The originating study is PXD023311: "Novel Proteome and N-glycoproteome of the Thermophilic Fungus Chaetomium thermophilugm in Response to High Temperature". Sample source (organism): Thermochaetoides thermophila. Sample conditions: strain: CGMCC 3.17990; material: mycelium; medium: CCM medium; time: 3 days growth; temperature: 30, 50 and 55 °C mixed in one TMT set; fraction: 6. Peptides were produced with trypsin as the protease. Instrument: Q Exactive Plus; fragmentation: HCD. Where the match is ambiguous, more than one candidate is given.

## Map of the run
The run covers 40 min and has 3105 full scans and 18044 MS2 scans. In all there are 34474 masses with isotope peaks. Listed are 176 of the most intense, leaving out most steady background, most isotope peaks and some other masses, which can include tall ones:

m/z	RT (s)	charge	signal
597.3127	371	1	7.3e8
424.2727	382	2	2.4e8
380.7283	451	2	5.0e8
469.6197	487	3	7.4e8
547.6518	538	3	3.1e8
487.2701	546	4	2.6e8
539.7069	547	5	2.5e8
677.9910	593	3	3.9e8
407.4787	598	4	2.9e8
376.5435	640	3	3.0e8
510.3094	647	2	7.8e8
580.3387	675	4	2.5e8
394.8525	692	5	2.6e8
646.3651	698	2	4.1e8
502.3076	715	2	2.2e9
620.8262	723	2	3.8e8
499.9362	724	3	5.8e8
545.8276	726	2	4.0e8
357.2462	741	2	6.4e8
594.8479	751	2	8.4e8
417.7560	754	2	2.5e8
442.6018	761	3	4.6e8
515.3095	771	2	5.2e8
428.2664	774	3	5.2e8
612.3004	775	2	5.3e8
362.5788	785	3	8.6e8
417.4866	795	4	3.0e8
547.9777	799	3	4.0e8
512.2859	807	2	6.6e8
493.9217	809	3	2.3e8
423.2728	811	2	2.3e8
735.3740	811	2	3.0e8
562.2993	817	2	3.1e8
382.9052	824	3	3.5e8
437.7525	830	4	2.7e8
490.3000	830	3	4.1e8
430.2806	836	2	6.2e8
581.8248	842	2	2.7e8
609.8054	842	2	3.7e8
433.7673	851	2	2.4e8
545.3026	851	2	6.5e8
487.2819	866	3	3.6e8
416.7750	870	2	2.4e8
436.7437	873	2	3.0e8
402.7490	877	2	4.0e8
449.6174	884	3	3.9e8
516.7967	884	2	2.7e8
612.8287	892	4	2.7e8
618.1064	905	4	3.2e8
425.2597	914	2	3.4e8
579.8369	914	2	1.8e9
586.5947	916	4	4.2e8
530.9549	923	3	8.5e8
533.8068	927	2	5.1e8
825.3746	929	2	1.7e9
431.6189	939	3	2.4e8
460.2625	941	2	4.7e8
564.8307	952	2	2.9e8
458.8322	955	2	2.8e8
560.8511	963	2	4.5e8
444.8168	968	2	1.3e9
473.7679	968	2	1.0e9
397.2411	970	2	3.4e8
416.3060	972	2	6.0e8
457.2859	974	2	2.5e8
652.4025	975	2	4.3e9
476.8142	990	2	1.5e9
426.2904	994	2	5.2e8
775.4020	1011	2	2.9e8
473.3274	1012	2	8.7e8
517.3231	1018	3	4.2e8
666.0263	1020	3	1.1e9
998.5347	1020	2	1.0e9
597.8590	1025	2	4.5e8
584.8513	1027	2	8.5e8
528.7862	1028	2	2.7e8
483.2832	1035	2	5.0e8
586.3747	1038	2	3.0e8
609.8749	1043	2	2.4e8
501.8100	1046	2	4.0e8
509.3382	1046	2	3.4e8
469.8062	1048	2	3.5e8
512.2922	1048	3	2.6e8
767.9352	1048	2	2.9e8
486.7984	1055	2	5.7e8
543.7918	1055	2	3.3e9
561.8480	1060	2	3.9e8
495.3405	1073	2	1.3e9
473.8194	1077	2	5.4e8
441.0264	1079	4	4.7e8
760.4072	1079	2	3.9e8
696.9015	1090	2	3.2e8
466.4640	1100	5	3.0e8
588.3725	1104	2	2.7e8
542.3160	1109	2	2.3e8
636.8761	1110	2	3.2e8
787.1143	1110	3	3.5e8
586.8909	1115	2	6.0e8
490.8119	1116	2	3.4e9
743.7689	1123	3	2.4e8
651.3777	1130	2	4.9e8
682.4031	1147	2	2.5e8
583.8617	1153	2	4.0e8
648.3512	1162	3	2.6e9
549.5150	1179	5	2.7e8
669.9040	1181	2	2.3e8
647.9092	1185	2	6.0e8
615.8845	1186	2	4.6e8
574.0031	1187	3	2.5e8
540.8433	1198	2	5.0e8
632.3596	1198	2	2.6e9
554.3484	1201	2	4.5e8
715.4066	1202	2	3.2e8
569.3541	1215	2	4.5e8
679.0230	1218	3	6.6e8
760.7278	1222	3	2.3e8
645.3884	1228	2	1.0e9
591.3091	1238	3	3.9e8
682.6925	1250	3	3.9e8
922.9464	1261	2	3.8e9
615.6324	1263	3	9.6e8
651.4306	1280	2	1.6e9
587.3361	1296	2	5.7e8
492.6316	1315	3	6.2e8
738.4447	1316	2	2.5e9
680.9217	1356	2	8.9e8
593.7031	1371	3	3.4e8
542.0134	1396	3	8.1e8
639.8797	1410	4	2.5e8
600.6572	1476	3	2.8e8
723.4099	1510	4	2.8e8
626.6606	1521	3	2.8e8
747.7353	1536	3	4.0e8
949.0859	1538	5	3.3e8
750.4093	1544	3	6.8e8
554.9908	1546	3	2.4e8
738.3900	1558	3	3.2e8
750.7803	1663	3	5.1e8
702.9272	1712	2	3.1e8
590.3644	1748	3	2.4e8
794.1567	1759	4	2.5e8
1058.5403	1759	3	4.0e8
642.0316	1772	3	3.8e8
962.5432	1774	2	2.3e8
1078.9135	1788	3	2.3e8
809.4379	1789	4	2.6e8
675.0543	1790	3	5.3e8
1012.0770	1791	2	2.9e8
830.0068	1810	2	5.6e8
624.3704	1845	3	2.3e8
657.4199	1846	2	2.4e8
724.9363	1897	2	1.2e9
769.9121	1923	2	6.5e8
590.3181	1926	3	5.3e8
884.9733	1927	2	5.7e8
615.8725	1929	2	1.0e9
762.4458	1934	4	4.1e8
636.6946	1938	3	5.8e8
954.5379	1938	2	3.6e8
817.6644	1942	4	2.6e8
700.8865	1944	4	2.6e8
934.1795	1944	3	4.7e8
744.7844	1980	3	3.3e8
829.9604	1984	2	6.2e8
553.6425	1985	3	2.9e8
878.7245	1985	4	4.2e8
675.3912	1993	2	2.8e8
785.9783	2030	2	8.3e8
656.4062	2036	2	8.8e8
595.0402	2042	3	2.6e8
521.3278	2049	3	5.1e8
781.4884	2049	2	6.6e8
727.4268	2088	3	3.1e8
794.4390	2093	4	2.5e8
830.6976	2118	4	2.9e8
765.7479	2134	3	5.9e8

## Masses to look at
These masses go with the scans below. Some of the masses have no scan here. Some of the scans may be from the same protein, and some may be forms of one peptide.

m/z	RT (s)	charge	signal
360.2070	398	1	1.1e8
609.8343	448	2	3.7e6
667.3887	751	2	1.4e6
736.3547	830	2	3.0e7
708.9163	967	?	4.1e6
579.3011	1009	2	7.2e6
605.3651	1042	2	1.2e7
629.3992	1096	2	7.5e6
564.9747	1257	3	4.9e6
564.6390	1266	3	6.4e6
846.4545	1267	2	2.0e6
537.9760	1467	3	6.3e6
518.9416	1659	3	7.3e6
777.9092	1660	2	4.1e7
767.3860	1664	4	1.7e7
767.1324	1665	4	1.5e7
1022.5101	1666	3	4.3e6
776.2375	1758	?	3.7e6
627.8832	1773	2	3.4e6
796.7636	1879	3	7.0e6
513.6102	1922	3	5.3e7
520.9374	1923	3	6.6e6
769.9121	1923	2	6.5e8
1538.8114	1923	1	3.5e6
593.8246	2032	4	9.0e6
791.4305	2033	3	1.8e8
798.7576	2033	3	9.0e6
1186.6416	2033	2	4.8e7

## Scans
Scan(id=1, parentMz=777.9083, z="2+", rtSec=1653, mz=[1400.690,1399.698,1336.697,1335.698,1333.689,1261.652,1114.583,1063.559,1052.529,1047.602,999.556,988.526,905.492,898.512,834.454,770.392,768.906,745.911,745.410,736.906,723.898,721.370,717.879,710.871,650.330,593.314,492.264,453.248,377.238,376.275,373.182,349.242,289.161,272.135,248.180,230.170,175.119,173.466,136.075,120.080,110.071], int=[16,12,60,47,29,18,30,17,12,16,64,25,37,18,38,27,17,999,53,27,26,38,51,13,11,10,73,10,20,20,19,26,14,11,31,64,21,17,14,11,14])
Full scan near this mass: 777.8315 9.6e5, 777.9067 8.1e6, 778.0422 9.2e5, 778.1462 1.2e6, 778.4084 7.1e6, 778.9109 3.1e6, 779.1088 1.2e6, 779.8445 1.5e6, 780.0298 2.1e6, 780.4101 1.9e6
Annotation: 175.12 (y1 +R); 289.16 (y3 +GG); 453.25 (y9^2); 1063.56 (y11 +TG); 377.24 (b1 +[TMT6plex]-F); 492.26 (b2 +D); 593.31 (b3 +T); 650.33 (b4 +G); 721.37 (b5 +A); 834.45 (b6 +L); 905.49 (b7 +A); 1052.53 (b8 +M[Oxidation]); 272.14 (y3-NH3); 373.18 (y4-NH3); 898.51 (y10-CH4SO); 999.56 (y11-CH4SO); 1114.58 (y12-CH4SO); 988.53 (b8-CH4SO); 349.24 (a1); 745.91 (precursor-CH4SO^2); 768.91 (precursor-H2O^2); 120.08 (F immonium); 230.17 (cleaved tag)
First choice: [TMT6plex]-FDTGALAM[Oxidation]ITGGR (almost certain)

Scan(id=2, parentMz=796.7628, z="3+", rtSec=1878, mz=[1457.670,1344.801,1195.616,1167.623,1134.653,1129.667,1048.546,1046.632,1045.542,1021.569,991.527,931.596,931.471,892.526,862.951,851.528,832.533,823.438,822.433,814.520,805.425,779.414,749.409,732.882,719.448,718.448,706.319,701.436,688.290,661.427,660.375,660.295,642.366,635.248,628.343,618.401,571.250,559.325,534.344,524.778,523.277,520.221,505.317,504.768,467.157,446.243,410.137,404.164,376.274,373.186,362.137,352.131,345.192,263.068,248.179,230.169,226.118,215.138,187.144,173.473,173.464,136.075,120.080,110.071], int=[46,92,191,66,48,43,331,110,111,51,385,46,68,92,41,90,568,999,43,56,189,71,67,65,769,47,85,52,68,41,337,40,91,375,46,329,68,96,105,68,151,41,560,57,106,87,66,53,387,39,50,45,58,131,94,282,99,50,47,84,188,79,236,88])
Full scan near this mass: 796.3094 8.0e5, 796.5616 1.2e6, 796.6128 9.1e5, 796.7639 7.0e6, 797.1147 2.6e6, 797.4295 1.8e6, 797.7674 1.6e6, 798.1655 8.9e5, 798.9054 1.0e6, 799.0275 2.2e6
Annotation: 376.27 (y1 +K[TMT6plex]); 505.32 (y2 +E); 618.40 (y3 +I); 719.45 (y4 +T); 832.53 (y5 +I); 931.60 (y6 +V); 1046.63 (y7 +D); 446.24 (b2 +[TMT6plex]-TD); 559.33 (b3 +I); 660.38 (b4 +T); 823.44 (b5 +Y); 991.53 (b7 +PA); 1048.55 (b8 +G); 1195.62 (b9 +F); 1457.67 (b11 +M[Oxidation]D); 701.44 (y4-H2O); 814.52 (y5-H2O); 1129.67 (y8-CH4SO); 642.37 (b4-H2O); 805.43 (b5-H2O); 1167.62 (a9); 187.14 (int(IT-CO)); 215.14 (int(IT)); 226.12 (int(PAG)); 263.07 (int(M[Oxidation]D)); 352.13 (int(GFM[Oxidation])); 362.14 (int(M[Oxidation]DV)); 373.19 (int(PAGF)); 410.14 (int(FM[Oxidation]D)); 467.16 (int(GFM[Oxidation]D)); 520.22 (int(PAGFM[Oxidation])); 635.25 (int(PAGFM[Oxidation]D)); 120.08 (F immonium); 136.08 (Y immonium); 230.17 (cleaved tag)
First choice: [TMT6plex]-TDITYPAGFM[Oxidation]DVITIEK[TMT6plex] (almost certain)

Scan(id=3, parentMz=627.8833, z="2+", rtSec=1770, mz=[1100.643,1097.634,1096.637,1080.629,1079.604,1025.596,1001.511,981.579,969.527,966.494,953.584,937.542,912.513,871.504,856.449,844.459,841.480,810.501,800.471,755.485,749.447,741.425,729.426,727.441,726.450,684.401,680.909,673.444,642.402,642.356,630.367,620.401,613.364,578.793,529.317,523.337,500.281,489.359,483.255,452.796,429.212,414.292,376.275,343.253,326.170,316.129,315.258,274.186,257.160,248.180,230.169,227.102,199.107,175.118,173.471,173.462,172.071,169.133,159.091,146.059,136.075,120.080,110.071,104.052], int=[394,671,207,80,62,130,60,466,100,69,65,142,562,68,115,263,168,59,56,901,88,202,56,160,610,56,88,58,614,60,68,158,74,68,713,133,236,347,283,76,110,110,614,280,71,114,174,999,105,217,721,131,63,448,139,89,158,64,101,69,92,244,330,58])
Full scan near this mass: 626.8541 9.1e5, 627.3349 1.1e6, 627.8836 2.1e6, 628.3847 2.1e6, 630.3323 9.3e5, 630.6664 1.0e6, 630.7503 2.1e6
Annotation: 175.12 (y1 +R); 274.19 (y2 +V); 500.28 (y4 +PE); 613.36 (y5 +I); 726.45 (y6 +L); 841.48 (y7 +D); 912.51 (y8 +A); 343.25 (b1 +[TMT6plex]-I); 414.29 (b2 +A); 529.32 (b3 +D); 642.40 (b4 +L); 755.49 (b5 +I); 981.58 (b7 +PE); 257.16 (y2-NH3); 483.26 (y4-NH3); 315.26 (a1); 953.58 (a7); 199.11 (int(PE-CO)); 227.10 (int(PE)); 326.17 (int(PEV)); 230.17 (cleaved tag)
First choice: [TMT6plex]-IADLIPEVR (almost certain)

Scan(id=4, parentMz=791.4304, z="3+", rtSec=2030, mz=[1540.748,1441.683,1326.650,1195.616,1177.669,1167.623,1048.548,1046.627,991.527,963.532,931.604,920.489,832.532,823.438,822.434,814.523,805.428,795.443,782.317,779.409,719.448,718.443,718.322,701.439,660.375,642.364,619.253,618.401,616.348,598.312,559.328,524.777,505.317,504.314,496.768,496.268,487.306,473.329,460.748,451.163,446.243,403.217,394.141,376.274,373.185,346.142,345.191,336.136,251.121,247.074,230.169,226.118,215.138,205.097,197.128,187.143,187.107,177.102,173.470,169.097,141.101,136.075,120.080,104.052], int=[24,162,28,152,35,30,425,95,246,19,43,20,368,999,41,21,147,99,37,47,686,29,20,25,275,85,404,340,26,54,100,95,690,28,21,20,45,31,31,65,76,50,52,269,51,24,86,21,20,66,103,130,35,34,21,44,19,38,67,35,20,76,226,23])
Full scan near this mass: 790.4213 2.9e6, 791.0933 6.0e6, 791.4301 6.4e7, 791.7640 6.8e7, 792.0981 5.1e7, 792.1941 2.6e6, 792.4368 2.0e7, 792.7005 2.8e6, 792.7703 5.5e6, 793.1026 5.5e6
Relative to scan 2, the neutral mass is about 16.00 Da lighter. Shared peaks include scan 2's b9, y1, y2, y3, y4, y5, y6 and y7. Shifted by that mass: scan 2's b11 to 1441.68.
Annotation: 376.27 (y1 +K[TMT6plex]); 505.32 (y2 +E); 618.40 (y3 +I); 719.45 (y4 +T); 832.53 (y5 +I); 931.60 (y6 +V); 1046.63 (y7 +D); 1177.67 (y8 +M); 446.24 (b2 +[TMT6plex]-TD); 559.33 (b3 +I); 660.38 (b4 +T); 823.44 (b5 +Y); 920.49 (b6 +P); 991.53 (b7 +A); 1048.55 (b8 +G); 1195.62 (b9 +F); 1326.65 (b10 +M); 1441.68 (b11 +D); 1540.75 (b12 +V); 487.31 (y2-H2O); 701.44 (y4-H2O); 814.52 (y5-H2O); 642.36 (b4-H2O); 805.43 (b5-H2O); 795.44 (a5); 963.53 (a7); 1167.62 (a9); 141.10 (int(PA-CO)); 169.10 (int(PA)); 177.10 (int(GF-CO)); 187.14 (int(IT-CO)); 197.13 (int(IT-H2O)); 205.10 (int(GF)); 215.14 (int(IT)); 226.12 (int(PAG)); 247.07 (int(MD)); 336.14 (int(GFM)); 346.14 (int(MDV)); 373.19 (int(PAGF)); 394.14 (int(FMD)); 451.16 (int(GFMD)); 619.25 (int(PAGFMD)); 104.05 (M immonium); 120.08 (F immonium); 136.08 (Y immonium); 230.17 (cleaved tag)
First choice: [TMT6plex]-TDITYPAGFMDVITIEK[TMT6plex] (almost certain)

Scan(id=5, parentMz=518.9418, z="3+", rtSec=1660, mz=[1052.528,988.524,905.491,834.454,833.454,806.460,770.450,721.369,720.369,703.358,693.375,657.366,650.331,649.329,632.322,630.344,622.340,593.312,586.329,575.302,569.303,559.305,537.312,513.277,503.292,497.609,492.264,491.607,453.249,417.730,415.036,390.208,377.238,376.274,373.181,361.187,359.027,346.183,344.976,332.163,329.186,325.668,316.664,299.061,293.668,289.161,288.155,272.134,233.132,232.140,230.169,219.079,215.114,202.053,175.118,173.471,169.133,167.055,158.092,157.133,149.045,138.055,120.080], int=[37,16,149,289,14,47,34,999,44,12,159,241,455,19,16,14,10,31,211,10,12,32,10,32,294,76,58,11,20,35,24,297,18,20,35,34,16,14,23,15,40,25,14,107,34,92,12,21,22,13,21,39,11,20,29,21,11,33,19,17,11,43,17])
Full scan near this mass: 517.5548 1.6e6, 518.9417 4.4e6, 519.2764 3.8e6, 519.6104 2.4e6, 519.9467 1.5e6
Same neutral mass as scan 1, in a different charge state and at about the same time. Shared peaks include that scan's b4, b5, b6, b7, b8, y1, y3 and y9^2.
Annotation: 175.12 (y1 +R); 232.14 (y2 +G); 289.16 (y3 +G); 390.21 (y4 +T); 503.29 (y5 +I); 325.67 (y6^2 +M[Oxidation]); 361.19 (y7^2 +A); 417.73 (y8^2 +L); 453.25 (y9^2 +A); 377.24 (b1 +[TMT6plex]-F); 492.26 (b2 +D); 593.31 (b3 +T); 650.33 (b4 +G); 721.37 (b5 +A); 834.45 (b6 +L); 905.49 (b7 +A); 1052.53 (b8 +M[Oxidation]); 158.09 (y1-NH3); 215.11 (y2-NH3); 272.13 (y3-NH3); 373.18 (y4-NH3); 586.33 (y6-CH4SO); 293.67 (y6-CH4SO^2); 316.66 (y6-H2O^2); 657.37 (y7-CH4SO); 329.19 (y7-CH4SO^2); 770.45 (y8-CH4SO); 575.30 (b3-H2O); 632.32 (b4-H2O); 703.36 (b5-H2O); 988.52 (b8-CH4SO); 622.34 (a4); 693.38 (a5); 806.46 (a6); 497.61 (precursor-CH4SO^3); 219.08 (int(AM[Oxidation])); 332.16 (int(LAM[Oxidation])); 120.08 (F immonium); 230.17 (cleaved tag)
First choice: [TMT6plex]-FDTGALAM[Oxidation]ITGGR (almost certain)

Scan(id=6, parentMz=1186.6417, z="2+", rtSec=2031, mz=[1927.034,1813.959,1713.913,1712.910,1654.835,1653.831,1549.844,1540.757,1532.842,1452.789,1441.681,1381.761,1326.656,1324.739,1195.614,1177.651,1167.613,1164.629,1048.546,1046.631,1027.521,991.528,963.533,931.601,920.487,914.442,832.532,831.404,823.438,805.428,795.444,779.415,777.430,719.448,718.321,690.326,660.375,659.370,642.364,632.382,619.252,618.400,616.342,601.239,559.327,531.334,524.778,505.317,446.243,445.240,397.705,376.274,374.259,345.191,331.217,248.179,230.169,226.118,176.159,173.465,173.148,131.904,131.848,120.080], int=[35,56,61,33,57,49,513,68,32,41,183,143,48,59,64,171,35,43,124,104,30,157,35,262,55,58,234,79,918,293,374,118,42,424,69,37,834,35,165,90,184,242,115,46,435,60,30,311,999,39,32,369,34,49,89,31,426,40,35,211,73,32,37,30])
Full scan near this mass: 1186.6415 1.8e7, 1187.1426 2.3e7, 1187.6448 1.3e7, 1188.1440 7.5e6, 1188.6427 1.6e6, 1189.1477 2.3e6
Same neutral mass as scan 4, at another charge and at about the same time. The peaks in common include scan 4's b12, y1, y2, y3, y4, y5, y6 and y7.
Annotation: 376.27 (y1 +K[TMT6plex]); 505.32 (y2 +E); 618.40 (y3 +I); 719.45 (y4 +T); 832.53 (y5 +I); 931.60 (y6 +V); 1046.63 (y7 +D); 1324.74 (y9 +FM); 1381.76 (y10 +G); 1452.79 (y11 +A); 1549.84 (y12 +P); 1712.91 (y13 +Y); 1813.96 (y14 +T); 1927.03 (y15 +I); 331.22 (b1 +[TMT6plex]-T); 446.24 (b2 +D); 559.33 (b3 +I); 660.38 (b4 +T); 823.44 (b5 +Y); 920.49 (b6 +P); 991.53 (b7 +A); 1048.55 (b8 +G); 1195.61 (b9 +F); 1326.66 (b10 +M); 1441.68 (b11 +D); 1540.76 (b12 +V); 1653.83 (b13 +I); 642.36 (b4-H2O); 805.43 (b5-H2O); 531.33 (a3); 632.38 (a4); 795.44 (a5); 963.53 (a7); 1167.61 (a9); 226.12 (int(PAG)); 619.25 (int(PAGFMD)); 120.08 (F immonium); 230.17 (cleaved tag); 1654.84 (b13+i); 1713.91 (y13+i)
First choice: [TMT6plex]-TDITYPAGFMDVITIEK[TMT6plex] (almost certain)

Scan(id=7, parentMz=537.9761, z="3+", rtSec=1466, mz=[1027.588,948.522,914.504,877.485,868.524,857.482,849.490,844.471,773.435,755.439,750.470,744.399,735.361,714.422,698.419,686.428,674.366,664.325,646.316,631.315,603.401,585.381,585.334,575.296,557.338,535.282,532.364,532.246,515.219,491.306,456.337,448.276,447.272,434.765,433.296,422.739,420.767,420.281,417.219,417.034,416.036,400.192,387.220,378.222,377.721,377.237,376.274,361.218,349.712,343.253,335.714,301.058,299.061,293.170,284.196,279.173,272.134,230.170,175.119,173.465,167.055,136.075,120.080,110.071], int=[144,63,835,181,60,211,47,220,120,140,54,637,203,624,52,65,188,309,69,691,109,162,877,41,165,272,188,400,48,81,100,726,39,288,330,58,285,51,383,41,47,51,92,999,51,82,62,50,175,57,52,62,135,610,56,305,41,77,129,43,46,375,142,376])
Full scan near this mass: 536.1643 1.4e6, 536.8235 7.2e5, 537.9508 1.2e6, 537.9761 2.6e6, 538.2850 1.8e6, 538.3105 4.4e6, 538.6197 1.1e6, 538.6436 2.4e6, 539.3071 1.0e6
Annotation: 175.12 (y1 +R); 417.22 (y3 +QN); 532.25 (y4 +D); 631.32 (y5 +V); 744.40 (y6 +L); 857.48 (y7 +L); 914.50 (y8 +G); 1027.59 (y9 +L); 377.24 (b1 +[TMT6plex]-F); 448.28 (b2 +A); 585.33 (b3 +H); 293.17 (b3^2); 698.42 (b4 +L); 349.71 (b4^2); 755.44 (b5 +G); 378.22 (b5^2); 868.52 (b6 +L); 434.77 (b6^2); 491.31 (b7^2 +L); 272.13 (y2-NH3); 400.19 (y3-NH3); 515.22 (y4-NH3); 420.28 (a2); 557.34 (a3); 284.20 (int(LGL)); 110.07 (H immonium); 120.08 (F immonium); 230.17 (cleaved tag)
First choice: [TMT6plex]-FAHLGLLVDQNR (almost certain)
Likely interfering peptide: [TMT6plex]-ILEEYAESSSVR, 3+, precursor 537.95. Ions: 361.22 (y3); 456.34 (b2); 535.28 (y5); 585.38 (b3); 664.33 (y6); 714.42 (b4); 735.36 (y7); 877.49 (b5); 948.52 (b6)

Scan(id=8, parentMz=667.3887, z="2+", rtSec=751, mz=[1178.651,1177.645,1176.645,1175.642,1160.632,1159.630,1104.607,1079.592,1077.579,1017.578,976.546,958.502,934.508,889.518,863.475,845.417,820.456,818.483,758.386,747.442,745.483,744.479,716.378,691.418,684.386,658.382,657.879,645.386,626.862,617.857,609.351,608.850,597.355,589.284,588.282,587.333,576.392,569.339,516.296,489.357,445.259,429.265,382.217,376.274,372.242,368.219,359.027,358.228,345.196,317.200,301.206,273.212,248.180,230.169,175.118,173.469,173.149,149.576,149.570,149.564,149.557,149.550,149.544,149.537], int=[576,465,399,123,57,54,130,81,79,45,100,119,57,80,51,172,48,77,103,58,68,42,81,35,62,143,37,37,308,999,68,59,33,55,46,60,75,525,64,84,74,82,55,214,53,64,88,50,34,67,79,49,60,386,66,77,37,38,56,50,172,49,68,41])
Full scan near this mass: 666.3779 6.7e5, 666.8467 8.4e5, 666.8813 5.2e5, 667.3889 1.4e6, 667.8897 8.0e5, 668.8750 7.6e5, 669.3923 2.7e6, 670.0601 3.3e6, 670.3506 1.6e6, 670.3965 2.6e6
Annotation: 376.27 (y1 +K[TMT6plex]); 489.36 (y2 +I); 747.44 (y4 +EE); 818.48 (y5 +A); 889.52 (y6 +A); 1017.58 (y7 +Q); 317.20 (b1 +[TMT6plex]-S); 445.26 (b2 +Q); 516.30 (b3 +A); 587.33 (b4 +A); 716.38 (b5 +E); 845.42 (b6 +E); 958.50 (b7 +I); 658.38 (precursor-H2O^2); 230.17 (cleaved tag)
First choice: [TMT6plex]-SQAAEEIK[TMT6plex] (highly likely)

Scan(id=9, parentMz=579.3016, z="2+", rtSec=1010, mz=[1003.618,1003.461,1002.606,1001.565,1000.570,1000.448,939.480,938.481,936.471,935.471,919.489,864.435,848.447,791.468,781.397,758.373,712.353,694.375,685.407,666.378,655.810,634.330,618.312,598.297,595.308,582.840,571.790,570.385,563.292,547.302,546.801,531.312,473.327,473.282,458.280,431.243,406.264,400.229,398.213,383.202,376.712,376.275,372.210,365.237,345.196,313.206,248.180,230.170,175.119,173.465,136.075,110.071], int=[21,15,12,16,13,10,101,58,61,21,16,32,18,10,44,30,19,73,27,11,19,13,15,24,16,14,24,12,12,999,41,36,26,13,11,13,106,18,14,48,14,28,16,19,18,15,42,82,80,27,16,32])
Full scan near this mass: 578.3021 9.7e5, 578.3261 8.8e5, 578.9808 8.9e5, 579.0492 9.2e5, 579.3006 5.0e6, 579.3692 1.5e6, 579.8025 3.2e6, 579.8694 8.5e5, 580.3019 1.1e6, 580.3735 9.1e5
Annotation: 175.12 (y1 +R); 400.23 (y4 +PGA); 563.29 (y5 +Y); 634.33 (y6 +A); 781.40 (y7 +F); 595.31 (b3 +[TMT6plex]-M[Oxidation]FA); 758.37 (b4 +Y); 383.20 (y4-NH3); 531.31 (b3-CH4SO); 694.38 (b4-CH4SO); 848.45 (b6-CH4SO); 919.49 (b7-CH4SO); 547.30 (precursor-CH4SO^2); 136.08 (Y immonium); 230.17 (cleaved tag)
First choice: [TMT6plex]-M[Oxidation]FAYPGAR (highly likely)

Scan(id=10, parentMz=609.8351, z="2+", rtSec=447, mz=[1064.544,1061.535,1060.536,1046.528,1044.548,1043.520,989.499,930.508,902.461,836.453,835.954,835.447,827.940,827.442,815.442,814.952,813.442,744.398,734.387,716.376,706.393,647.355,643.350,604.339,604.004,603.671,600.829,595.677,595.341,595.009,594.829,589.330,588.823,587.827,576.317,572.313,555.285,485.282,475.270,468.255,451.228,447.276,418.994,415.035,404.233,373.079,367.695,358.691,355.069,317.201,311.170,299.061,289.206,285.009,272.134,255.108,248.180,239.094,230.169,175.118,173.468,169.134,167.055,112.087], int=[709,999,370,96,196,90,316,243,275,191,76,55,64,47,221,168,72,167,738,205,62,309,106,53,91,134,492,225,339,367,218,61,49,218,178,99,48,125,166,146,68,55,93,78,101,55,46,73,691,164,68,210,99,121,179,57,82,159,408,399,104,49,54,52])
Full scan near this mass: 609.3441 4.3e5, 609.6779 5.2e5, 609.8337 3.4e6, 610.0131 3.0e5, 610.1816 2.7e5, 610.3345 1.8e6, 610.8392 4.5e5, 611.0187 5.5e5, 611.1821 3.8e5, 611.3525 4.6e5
Annotation: 175.12 (y1 +R); 485.28 (y4 +PVN); 572.31 (y5 +S); 643.35 (y6 +A); 744.40 (y7 +T); 815.44 (y8 +A); 902.46 (y9 +S); 317.20 (b1 +[TMT6plex]-S); 404.23 (b2 +S); 475.27 (b3 +A); 576.32 (b4 +T); 647.36 (b5 +A); 734.39 (b6 +S); 930.51 (b8 +PV); 1044.55 (b9 +N); 272.13 (y2-NH3); 468.26 (y4-NH3); 555.29 (y5-NH3); 716.38 (b6-H2O); 289.21 (a1); 447.28 (a3); 706.39 (a6); 600.83 (precursor-H2O^2); 311.17 (int(PVN)); 112.09 (R-NH3 immonium); 230.17 (cleaved tag)
First choice: [TMT6plex]-SSATASPVNR (almost certain)

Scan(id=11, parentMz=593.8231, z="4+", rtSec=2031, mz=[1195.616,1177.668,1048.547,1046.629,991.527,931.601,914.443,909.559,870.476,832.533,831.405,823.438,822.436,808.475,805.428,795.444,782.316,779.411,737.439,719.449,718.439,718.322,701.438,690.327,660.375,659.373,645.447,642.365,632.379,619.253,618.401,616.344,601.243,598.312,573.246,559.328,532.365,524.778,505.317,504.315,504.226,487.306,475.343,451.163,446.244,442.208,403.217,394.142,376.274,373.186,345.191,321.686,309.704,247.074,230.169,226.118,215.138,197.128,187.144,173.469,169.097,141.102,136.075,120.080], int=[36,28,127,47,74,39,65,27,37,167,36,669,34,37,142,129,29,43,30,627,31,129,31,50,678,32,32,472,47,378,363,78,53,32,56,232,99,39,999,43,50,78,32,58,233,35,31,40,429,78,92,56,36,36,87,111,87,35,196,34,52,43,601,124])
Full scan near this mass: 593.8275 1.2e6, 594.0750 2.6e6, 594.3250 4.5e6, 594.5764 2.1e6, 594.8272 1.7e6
Same neutral mass as scan 6, at another charge and at about the same time. Recurring here: scan 6's b9, y1, y2, y3, y4, y5, y6 and y7.
Annotation: 376.27 (y1 +K[TMT6plex]); 505.32 (y2 +E); 618.40 (y3 +I); 309.70 (y3^2); 719.45 (y4 +T); 832.53 (y5 +I); 931.60 (y6 +V); 1046.63 (y7 +D); 1177.67 (y8 +M); 446.24 (b2 +[TMT6plex]-TD); 559.33 (b3 +I); 660.38 (b4 +T); 823.44 (b5 +Y); 991.53 (b7 +PA); 1048.55 (b8 +G); 1195.62 (b9 +F); 487.31 (y2-H2O); 701.44 (y4-H2O); 642.37 (b4-H2O); 805.43 (b5-H2O); 632.38 (a4); 795.44 (a5); 141.10 (int(PA-CO)); 169.10 (int(PA)); 187.14 (int(IT-CO)); 197.13 (int(IT-H2O)); 215.14 (int(IT)); 226.12 (int(PAG)); 247.07 (int(MD)); 373.19 (int(PAGF)); 394.14 (int(FMD)); 451.16 (int(GFMD)); 504.23 (int(PAGFM)); 619.25 (int(PAGFMD)); 120.08 (F immonium); 136.08 (Y immonium); 230.17 (cleaved tag)
First choice: [TMT6plex]-TDITYPAGFMDVITIEK[TMT6plex] (almost certain)

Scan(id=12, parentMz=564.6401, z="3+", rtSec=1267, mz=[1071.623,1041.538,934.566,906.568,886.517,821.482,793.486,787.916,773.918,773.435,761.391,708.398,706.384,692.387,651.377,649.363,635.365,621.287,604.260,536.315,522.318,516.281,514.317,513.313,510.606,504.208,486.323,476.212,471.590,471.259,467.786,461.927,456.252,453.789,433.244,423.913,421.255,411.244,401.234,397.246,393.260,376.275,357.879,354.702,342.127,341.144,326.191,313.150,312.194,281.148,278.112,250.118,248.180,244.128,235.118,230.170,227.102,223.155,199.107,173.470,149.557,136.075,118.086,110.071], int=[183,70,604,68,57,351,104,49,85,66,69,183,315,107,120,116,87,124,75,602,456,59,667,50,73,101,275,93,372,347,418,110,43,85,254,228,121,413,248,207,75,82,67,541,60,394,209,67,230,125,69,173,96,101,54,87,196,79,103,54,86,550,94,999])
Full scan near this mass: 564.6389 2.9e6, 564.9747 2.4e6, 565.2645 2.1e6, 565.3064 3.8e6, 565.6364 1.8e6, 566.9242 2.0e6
Annotation: 118.09 (y1 +V); 281.15 (y2 +Y); 621.29 (y5 +PEN); 1041.54 (y9); 401.23 (b2 +[TMT6plex]-GN); 514.32 (b3 +L); 651.38 (b4 +H); 326.19 (b4^2); 708.40 (b5 +G); 354.70 (b5^2); 821.48 (b6 +I); 411.24 (b6^2); 934.57 (b7 +L); 467.79 (b7^2); 1071.62 (b8 +H); 536.32 (b8^2); 649.36 (b10^2 +PE); 706.38 (b11^2 +N); 787.92 (b12^2 +Y); 604.26 (y5-NH3); 486.32 (a3); 793.49 (a6); 906.57 (a7); 199.11 (int(PE-CO)); 227.10 (int(PE)); 235.12 (int(HP)); 250.12 (int(NY-CO)); 278.11 (int(NY)); 341.14 (int(PEN)); 421.26 (int(LHGI)); 504.21 (int(PENY)); 110.07 (H immonium); 136.08 (Y immonium); 230.17 (cleaved tag)
First choice: [TMT6plex]-GNLHGILHPENYV (almost certain)

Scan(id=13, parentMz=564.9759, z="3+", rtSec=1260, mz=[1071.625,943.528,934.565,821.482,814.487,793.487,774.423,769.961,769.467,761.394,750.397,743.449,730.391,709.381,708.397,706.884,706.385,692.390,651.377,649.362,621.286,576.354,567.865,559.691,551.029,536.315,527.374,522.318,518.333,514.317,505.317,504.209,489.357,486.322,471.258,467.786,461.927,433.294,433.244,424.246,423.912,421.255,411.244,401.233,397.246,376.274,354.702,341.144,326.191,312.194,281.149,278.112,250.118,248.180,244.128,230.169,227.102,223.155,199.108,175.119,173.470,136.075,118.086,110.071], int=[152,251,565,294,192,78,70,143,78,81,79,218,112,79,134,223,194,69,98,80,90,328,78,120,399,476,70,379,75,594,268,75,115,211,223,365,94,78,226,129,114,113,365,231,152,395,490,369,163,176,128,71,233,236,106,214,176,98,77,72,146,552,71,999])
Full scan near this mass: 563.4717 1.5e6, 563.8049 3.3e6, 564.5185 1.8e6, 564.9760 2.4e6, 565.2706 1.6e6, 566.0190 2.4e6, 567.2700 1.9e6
Annotation: 118.09 (y1 +V); 281.15 (y2 +Y); 621.29 (y5 +PEN); 401.23 (b2 +[TMT6plex]-GN); 514.32 (b3 +L); 651.38 (b4 +H); 326.19 (b4^2); 708.40 (b5 +G); 354.70 (b5^2); 821.48 (b6 +I); 411.24 (b6^2); 934.57 (b7 +L); 467.79 (b7^2); 1071.63 (b8 +H); 536.32 (b8^2); 649.36 (b10^2 +PE); 706.39 (b11^2 +N); 486.32 (a3); 793.49 (a6); 199.11 (int(PE-CO)); 227.10 (int(PE)); 250.12 (int(NY-CO)); 278.11 (int(NY)); 341.14 (int(PEN)); 421.26 (int(LHGI)); 504.21 (int(PENY)); 110.07 (H immonium); 136.08 (Y immonium); 230.17 (cleaved tag); 706.88 (b11^2+i)
First choice: [TMT6plex]-GNLHGILHPENYV at M+1 (almost certain)

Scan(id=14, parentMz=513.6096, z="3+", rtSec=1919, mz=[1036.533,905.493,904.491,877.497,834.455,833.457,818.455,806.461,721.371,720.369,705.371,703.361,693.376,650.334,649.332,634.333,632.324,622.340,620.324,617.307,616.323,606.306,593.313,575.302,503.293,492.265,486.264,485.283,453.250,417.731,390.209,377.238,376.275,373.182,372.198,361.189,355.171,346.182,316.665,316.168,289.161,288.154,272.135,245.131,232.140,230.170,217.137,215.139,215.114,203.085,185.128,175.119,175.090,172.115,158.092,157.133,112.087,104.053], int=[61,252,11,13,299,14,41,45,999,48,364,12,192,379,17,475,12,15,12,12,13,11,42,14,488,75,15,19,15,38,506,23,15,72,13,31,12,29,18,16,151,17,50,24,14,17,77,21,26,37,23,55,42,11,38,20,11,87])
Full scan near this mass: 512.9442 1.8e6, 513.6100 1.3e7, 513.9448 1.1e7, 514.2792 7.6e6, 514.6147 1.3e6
Compared with scan 1, the neutral mass is about 16.00 Da lighter. The peaks in common include scan 1's b2, b3, b4, b5, b6, b7, y1 and y3. Moved by the same mass: scan 1's b8 to 1036.53.
Annotation: 175.12 (y1 +R); 232.14 (y2 +G); 289.16 (y3 +G); 390.21 (y4 +T); 503.29 (y5 +I); 634.33 (y6 +M); 705.37 (y7 +A); 818.46 (y8 +L); 377.24 (b1 +[TMT6plex]-F); 492.27 (b2 +D); 593.31 (b3 +T); 650.33 (b4 +G); 721.37 (b5 +A); 834.46 (b6 +L); 905.49 (b7 +A); 1036.53 (b8 +M); 158.09 (y1-NH3); 215.11 (y2-NH3); 272.14 (y3-NH3); 372.20 (y4-H2O); 373.18 (y4-NH3); 485.28 (y5-H2O); 486.26 (y5-NH3); 616.32 (y6-H2O); 617.31 (y6-NH3); 575.30 (b3-H2O); 632.32 (b4-H2O); 703.36 (b5-H2O); 622.34 (a4); 693.38 (a5); 806.46 (a6); 877.50 (a7); 157.13 (int(AL-CO)); 175.09 (int(AM-CO)); 185.13 (int(AL)); 203.09 (int(AM)); 215.14 (int(IT)); 217.14 (int(MI-CO)); 245.13 (int(MI)); 316.17 (int(LAM)); 346.18 (int(MIT)); 104.05 (M immonium); 112.09 (R-NH3 immonium); 230.17 (cleaved tag)
First choice: [TMT6plex]-FDTGALAMITGGR (almost certain)

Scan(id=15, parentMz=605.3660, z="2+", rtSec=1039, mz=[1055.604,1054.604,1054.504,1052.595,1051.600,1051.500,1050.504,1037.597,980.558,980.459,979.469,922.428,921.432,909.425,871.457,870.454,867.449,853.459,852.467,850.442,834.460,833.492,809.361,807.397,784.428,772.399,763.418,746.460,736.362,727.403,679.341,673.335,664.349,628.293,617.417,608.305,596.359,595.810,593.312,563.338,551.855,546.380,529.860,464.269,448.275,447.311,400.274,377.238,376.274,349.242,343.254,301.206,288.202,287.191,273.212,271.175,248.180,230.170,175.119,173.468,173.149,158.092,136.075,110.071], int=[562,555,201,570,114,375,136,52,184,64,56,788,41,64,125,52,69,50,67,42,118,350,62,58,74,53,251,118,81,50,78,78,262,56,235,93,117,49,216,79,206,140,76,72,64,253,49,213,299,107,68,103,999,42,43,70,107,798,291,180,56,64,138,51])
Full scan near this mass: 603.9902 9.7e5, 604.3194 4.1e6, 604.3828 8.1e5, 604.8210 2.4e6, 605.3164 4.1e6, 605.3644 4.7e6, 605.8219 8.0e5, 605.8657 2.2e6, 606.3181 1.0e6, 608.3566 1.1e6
Annotation: 376.27 (y1 +K[TMT6plex]); 447.31 (y2 +A); 546.38 (y3 +V); 617.42 (y4 +A); 746.46 (y5 +E); 833.49 (y6 +S); 377.24 (b1 +[TMT6plex]-F); 464.27 (b2 +S); 593.31 (b3 +E); 664.35 (b4 +A); 763.42 (b5 +V); 834.46 (b6 +A); 349.24 (a1); 596.36 (precursor-H2O^2); 230.17 (cleaved tag)
First choice: [TMT6plex]-FSEAVAK[TMT6plex] (almost certain)
Likely interfering peptide: [TMT6plex]-AFC[Carbamidomethyl]AGADLR, 2+, precursor 605.31. Ions: 175.12 (y1); 288.20 (y2); 448.28 (b2); 608.31 (b3); 679.34 (b4); 736.36 (b5); 807.40 (b6); 909.43 (y8); 922.43 (b7)

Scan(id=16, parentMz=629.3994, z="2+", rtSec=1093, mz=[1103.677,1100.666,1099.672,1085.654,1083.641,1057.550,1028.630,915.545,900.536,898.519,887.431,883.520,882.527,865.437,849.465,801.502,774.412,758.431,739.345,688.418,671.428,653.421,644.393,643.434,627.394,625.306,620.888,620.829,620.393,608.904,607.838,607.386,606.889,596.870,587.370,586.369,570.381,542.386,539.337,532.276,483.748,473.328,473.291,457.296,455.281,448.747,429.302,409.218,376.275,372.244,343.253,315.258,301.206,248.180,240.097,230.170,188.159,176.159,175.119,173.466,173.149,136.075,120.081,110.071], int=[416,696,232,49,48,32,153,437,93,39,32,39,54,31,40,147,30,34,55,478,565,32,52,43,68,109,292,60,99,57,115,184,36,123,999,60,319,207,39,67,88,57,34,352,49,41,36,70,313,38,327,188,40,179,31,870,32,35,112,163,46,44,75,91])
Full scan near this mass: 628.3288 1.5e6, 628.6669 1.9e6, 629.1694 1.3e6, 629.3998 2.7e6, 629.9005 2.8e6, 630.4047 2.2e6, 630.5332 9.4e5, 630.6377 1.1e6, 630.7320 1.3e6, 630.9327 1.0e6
Annotation: 376.28 (y1 +K[TMT6plex]); 587.37 (y3 +PN); 688.42 (y4 +T); 801.50 (y5 +I); 915.55 (y6 +N); 343.25 (b1 +[TMT6plex]-L); 457.30 (b2 +N); 570.38 (b3 +I); 671.43 (b4 +T); 882.53 (b6 +PN); 473.29 (y2-NH3); 898.52 (y6-NH3); 653.42 (b4-H2O); 315.26 (a1); 429.30 (a2); 542.39 (a3); 643.43 (a4); 620.39 (precursor-H2O^2); 620.89 (precursor-NH3^2); 230.17 (cleaved tag)
First choice: [TMT6plex]-LNITPNK[TMT6plex] (almost certain)

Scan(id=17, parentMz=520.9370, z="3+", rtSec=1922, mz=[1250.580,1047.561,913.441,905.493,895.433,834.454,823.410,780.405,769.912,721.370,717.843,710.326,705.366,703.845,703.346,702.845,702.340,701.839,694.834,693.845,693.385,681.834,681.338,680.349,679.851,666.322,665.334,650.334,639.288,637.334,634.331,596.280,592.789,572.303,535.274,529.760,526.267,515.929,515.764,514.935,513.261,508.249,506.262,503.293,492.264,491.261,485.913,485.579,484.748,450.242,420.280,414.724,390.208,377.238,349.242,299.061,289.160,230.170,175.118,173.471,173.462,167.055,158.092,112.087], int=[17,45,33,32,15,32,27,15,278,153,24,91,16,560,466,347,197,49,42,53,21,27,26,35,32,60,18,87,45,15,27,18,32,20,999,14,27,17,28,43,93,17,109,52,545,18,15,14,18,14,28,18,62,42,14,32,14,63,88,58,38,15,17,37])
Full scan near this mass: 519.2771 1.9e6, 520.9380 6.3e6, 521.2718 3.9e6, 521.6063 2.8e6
Annotation: none
First choice: not identified

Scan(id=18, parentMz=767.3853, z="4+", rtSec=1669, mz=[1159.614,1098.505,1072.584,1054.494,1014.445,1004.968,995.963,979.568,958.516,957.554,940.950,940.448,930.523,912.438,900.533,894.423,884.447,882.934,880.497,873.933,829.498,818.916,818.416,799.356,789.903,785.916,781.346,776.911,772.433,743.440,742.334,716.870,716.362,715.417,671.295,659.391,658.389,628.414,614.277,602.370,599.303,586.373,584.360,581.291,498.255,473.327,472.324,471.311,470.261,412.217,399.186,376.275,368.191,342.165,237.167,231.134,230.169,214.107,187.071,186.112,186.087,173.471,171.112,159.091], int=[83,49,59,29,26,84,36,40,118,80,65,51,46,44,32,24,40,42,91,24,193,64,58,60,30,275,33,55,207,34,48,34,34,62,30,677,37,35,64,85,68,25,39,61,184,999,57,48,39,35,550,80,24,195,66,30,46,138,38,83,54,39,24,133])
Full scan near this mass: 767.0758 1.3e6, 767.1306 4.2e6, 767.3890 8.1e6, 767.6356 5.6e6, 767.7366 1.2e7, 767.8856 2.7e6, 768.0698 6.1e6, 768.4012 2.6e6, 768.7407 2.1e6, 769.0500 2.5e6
Annotation: 628.41 (y6); 743.44 (y7 +D); 880.50 (y8 +H); 979.57 (y9 +V); 716.36 (y13^2); 789.90 (y14^2 +F); 818.42 (y15^2 +G); 882.93 (y16^2 +E); 940.45 (y17^2 +D); 1004.97 (y18^2 +E); 1054.49 (y19^2 +V); 586.37 (b4); 715.42 (b5 +E); 772.43 (b6 +G); 958.52 (b7 +W); 873.93 (y16-H2O^2); 995.96 (y18-H2O^2); 930.52 (a7); 159.09 (W immonium); 230.17 (cleaved tag); 716.87 (y13^2+i); 818.92 (y15^2+i); 940.95 (y17^2+i)
First choice: [TMT6plex]-VVTGEGWVEDEGFGEEHVHDIVALGR at M+1 (almost certain)

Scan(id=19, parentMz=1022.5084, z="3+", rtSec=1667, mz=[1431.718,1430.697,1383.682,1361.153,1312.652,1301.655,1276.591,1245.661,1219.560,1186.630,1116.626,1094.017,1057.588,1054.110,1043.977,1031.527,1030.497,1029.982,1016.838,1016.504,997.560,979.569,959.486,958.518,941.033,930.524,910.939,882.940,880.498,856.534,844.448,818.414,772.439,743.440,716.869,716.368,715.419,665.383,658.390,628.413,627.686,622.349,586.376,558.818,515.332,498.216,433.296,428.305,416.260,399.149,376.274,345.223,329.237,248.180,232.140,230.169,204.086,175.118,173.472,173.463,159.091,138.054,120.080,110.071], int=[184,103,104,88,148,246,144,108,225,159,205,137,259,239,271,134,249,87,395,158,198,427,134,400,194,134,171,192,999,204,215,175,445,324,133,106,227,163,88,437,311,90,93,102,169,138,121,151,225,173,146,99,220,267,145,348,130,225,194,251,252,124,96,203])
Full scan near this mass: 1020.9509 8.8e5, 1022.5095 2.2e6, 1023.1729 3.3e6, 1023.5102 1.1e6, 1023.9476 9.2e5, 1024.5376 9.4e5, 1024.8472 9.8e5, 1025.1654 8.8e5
Annotation: 175.12 (y1 +R); 232.14 (y2 +G); 345.22 (y3 +L); 416.26 (y4 +A); 515.33 (y5 +V); 628.41 (y6 +I); 743.44 (y7 +D); 880.50 (y8 +H); 979.57 (y9 +V); 1116.63 (y10 +H); 558.82 (y10^2); 1245.66 (y11 +E); 1431.72 (y13 +GE); 716.37 (y13^2); 818.41 (y15^2 +GF); 882.94 (y16^2 +E); 329.24 (b1 +[TMT6plex]-V); 428.31 (b2 +V); 586.38 (b4 +TG); 715.42 (b5 +E); 772.44 (b6 +G); 958.52 (b7 +W); 1057.59 (b8 +V); 1186.63 (b9 +E); 1301.66 (b10 +D); 1430.70 (b11 +E); 1043.98 (b17^2); 1219.56 (b20^2 +VHD); 1361.15 (b23^2 +IVA); 930.52 (a7); 1016.50 (precursor-H2O^3); 1016.84 (precursor-NH3^3); 110.07 (H immonium); 120.08 (F immonium); 159.09 (W immonium); 230.17 (cleaved tag); 716.87 (y13^2+i)
First choice: [TMT6plex]-VVTGEGWVEDEGFGEEHVHDIVALGR (almost certain)

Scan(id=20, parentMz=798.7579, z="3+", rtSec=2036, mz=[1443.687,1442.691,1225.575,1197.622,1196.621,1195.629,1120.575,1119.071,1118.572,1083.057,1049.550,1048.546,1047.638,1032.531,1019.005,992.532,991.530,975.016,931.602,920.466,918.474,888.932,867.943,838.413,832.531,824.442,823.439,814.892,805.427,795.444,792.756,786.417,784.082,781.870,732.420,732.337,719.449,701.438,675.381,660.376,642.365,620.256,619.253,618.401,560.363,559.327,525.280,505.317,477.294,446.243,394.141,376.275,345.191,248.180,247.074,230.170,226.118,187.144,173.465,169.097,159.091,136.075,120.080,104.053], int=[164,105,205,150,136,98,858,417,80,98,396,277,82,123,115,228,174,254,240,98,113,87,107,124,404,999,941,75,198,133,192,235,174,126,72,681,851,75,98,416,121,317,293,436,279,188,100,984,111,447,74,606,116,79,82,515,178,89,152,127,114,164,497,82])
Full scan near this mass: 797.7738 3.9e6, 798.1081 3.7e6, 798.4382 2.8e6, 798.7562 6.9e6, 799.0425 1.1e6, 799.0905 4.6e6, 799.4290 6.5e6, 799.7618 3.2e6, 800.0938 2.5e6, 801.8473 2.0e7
Relative to scan 4, this peptide measures about 21.98 Da heavier. Recurring here: that scan's b8, b9, y1, y2, y3, y4, y5 and y6.
Annotation: 376.28 (y1 +K[TMT6plex]); 505.32 (y2 +E); 618.40 (y3 +I); 719.45 (y4 +T); 832.53 (y5 +I); 931.60 (y6 +V); 786.42 (y12^2); 867.94 (y13^2 +Y); 918.47 (y14^2 +T); 975.02 (y15^2 +I); 1032.53 (y16^2 +D); 446.24 (b2 +[TMT6plex]-TD); 559.33 (b3 +I); 660.38 (b4 +T); 823.44 (b5 +Y); 991.53 (b7 +PA); 1048.55 (b8 +G); 1195.63 (b9 +F); 701.44 (y4-H2O); 642.37 (b4-H2O); 805.43 (b5-H2O); 795.44 (a5); 792.76 (precursor-H2O^3); 169.10 (int(PA)); 226.12 (int(PAG)); 104.05 (M immonium); 120.08 (F immonium); 136.08 (Y immonium); 230.17 (cleaved tag); 824.44 (b5+i)
First choice: [TMT6plex]-TDITYPAGFMDVITIEK[TMT6plex] and a sodium ion in place of a proton (+21.982 Da), position not fixed by the fragments (highly likely)

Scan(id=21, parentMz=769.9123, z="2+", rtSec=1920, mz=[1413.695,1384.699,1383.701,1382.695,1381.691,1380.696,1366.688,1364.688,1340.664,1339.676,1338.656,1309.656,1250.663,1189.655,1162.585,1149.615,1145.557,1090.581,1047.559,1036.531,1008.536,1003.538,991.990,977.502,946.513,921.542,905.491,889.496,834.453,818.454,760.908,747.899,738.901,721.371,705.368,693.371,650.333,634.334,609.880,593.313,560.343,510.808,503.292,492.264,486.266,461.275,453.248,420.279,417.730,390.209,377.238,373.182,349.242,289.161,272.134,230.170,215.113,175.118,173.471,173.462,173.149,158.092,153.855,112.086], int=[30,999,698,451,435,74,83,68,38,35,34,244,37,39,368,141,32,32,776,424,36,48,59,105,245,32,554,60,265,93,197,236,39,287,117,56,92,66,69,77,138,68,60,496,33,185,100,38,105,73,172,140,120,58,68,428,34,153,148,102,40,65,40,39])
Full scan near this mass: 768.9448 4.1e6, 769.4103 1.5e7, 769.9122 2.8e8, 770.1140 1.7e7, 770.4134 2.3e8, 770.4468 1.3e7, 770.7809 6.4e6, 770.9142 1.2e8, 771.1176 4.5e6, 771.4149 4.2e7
The same neutral mass as scan 14, in a different charge state and at about the same time. Recurring here: scan 14's b8, y1, y3, y4, y5, y6, y7 and y8.
Annotation: 175.12 (y1 +R); 289.16 (y3 +GG); 390.21 (y4 +T); 503.29 (y5 +I); 634.33 (y6 +M); 705.37 (y7 +A); 818.45 (y8 +L); 889.50 (y9 +A); 946.51 (y10 +G); 1047.56 (y11 +T); 1162.59 (y12 +D); 377.24 (b1 +[TMT6plex]-F); 492.26 (b2 +D); 593.31 (b3 +T); 650.33 (b4 +G); 721.37 (b5 +A); 834.45 (b6 +L); 905.49 (b7 +A); 1036.53 (b8 +M); 1149.62 (b9 +I); 1250.66 (b10 +T); 158.09 (y1-NH3); 215.11 (y2-NH3); 272.13 (y3-NH3); 373.18 (y4-NH3); 486.27 (y5-NH3); 1145.56 (y12-NH3); 349.24 (a1); 693.37 (a5); 1008.54 (a8); 760.91 (precursor-H2O^2); 112.09 (R-NH3 immonium); 230.17 (cleaved tag)
First choice: [TMT6plex]-FDTGALAMITGGR (almost certain)

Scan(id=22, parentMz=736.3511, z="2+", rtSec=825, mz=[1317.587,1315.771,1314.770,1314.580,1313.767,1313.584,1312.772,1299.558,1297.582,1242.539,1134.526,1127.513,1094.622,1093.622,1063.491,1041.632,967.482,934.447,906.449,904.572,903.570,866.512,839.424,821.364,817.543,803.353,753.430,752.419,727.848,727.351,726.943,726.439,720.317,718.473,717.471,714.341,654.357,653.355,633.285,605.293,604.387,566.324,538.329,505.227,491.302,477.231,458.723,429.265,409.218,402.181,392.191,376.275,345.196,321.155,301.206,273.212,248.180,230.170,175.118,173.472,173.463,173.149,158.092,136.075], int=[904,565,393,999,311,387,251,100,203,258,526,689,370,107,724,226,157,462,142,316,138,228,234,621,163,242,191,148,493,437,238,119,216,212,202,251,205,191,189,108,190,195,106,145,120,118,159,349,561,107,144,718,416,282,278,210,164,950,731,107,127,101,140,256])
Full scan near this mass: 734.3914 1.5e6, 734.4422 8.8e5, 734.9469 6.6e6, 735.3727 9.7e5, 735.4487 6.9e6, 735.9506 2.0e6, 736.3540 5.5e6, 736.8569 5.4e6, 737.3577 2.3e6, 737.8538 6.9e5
Annotation: 175.12 (y1 +R); 409.22 (y3 +AY); 839.42 (y7); 967.48 (y8 +Q); 1127.51 (y9 +C[Carbamidomethyl]); 345.20 (b1 +[TMT6plex]-D); 505.23 (b2 +C[Carbamidomethyl]); 633.29 (b3 +Q); 720.32 (b4 +S); 821.36 (b5 +T); 934.45 (b6 +I); 1063.49 (b7 +E); 1134.53 (b8 +A); 1297.58 (b9 +Y); 158.09 (y1-NH3); 321.16 (y2-NH3); 392.19 (y3-NH3); 803.35 (b5-H2O); 477.23 (a2); 605.29 (a3); 906.45 (a6); 727.35 (precursor-H2O^2); 727.85 (precursor-NH3^2); 136.08 (Y immonium); 230.17 (cleaved tag)
First choice: [TMT6plex]-DC[Carbamidomethyl]QSTIEAYR (almost certain)
Likely interfering peptide: [TMT6plex]-AQHSVILDK[TMT6plex], 2+, precursor 734.95. Ions: 376.28 (y1); 429.27 (b2); 491.30 (y2); 566.32 (b3); 604.39 (y3); 653.36 (b4); 717.47 (y4); 752.42 (b5); 903.57 (y6); 1093.62 (b8)

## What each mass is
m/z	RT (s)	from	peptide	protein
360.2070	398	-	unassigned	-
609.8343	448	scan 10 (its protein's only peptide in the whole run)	[TMT6plex]-SSATASPVNR	TeaA receptor TeaR (G0SH19) (rests on one peptide)
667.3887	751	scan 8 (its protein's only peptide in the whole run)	[TMT6plex]-SQAAEEIK[TMT6plex]	Putative mitochondrial translation system protein (G0SGI4) (rests on one peptide)
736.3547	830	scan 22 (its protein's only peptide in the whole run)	[TMT6plex]-DC[Carbamidomethyl]QSTIEAYR	Putative DNA binding protein (G0SCF7) (rests on one peptide)
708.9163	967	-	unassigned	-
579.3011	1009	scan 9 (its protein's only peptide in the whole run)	[TMT6plex]-M[Oxidation]FAYPGAR	Uncharacterized protein (G0RYE4) (rests on one peptide)
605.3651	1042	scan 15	[TMT6plex]-FSEAVAK[TMT6plex]	Glutamate--tRNA ligase, mitochondrial (G0S6V2)
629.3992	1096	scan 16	[TMT6plex]-LNITPNK[TMT6plex]	Phosphotransferase (G0SCG9)
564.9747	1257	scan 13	[TMT6plex]-GNLHGILHPENYV at M+1	Phosphotransferase (G0SCG9)
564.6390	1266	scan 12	[TMT6plex]-GNLHGILHPENYV	Phosphotransferase (G0SCG9)
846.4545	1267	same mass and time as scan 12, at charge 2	[TMT6plex]-GNLHGILHPENYV	Phosphotransferase (G0SCG9)
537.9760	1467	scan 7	[TMT6plex]-FAHLGLLVDQNR	Glutamate--tRNA ligase, mitochondrial (G0S6V2)
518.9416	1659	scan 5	[TMT6plex]-FDTGALAM[Oxidation]ITGGR	40S ribosomal protein S4 (G0S1A6)
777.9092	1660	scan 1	[TMT6plex]-FDTGALAM[Oxidation]ITGGR	40S ribosomal protein S4 (G0S1A6)
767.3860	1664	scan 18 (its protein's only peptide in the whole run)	[TMT6plex]-VVTGEGWVEDEGFGEEHVHDIVALGR at M+1	Endoplasmic reticulum-Golgi intermediate compartment protein (G0SEA1) (rests on one peptide)
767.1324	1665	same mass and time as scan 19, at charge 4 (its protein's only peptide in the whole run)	[TMT6plex]-VVTGEGWVEDEGFGEEHVHDIVALGR	Endoplasmic reticulum-Golgi intermediate compartment protein (G0SEA1) (rests on one peptide)
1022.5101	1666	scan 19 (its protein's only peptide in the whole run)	[TMT6plex]-VVTGEGWVEDEGFGEEHVHDIVALGR	Endoplasmic reticulum-Golgi intermediate compartment protein (G0SEA1) (rests on one peptide)
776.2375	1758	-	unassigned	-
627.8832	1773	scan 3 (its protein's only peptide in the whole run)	[TMT6plex]-IADLIPEVR	Xylanolytic transcriptional activator regulatory domain-containing protein (G0S480) (rests on one peptide)
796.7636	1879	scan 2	[TMT6plex]-TDITYPAGFM[Oxidation]DVITIEK[TMT6plex]	40S ribosomal protein S4 (G0S1A6)
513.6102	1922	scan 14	[TMT6plex]-FDTGALAMITGGR	40S ribosomal protein S4 (G0S1A6)
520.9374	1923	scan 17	unassigned	-
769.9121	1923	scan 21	[TMT6plex]-FDTGALAMITGGR	40S ribosomal protein S4 (G0S1A6)
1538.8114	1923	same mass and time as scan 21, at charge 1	[TMT6plex]-FDTGALAMITGGR	40S ribosomal protein S4 (G0S1A6)
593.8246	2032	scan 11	[TMT6plex]-TDITYPAGFMDVITIEK[TMT6plex]	40S ribosomal protein S4 (G0S1A6)
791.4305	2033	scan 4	[TMT6plex]-TDITYPAGFMDVITIEK[TMT6plex]	40S ribosomal protein S4 (G0S1A6)
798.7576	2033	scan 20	[TMT6plex]-TDITYPAGFMDVITIEK[TMT6plex] with a sodium ion in place of a proton (+21.982 Da) (unlocalised)	40S ribosomal protein S4 (G0S1A6)
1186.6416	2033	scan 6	[TMT6plex]-TDITYPAGFMDVITIEK[TMT6plex]	40S ribosomal protein S4 (G0S1A6)

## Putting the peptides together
- Scans 1, 2, 4, 5, 6, 11, 14, 20 and 21: 2 peptides of 40S ribosomal protein S4 (CTHT_0012920, G0S1A6, Chaetomium thermophilum). These scans cover residues 78-94 and 175-187 of its 264 residues.
- Scans 7 and 15: 2 peptides of Glutamate--tRNA ligase, mitochondrial (CTHT_0026980, G0S6V2, Chaetomium thermophilum). These scans cover residues 294-305 and 469-475 of its 630 residues.
- Scans 12, 13 and 16: 2 peptides of Phosphotransferase (CTHT_0057190, G0SCG9, Chaetomium thermophilum). These scans cover residues 371-377 and 482-494 of its 494 residues.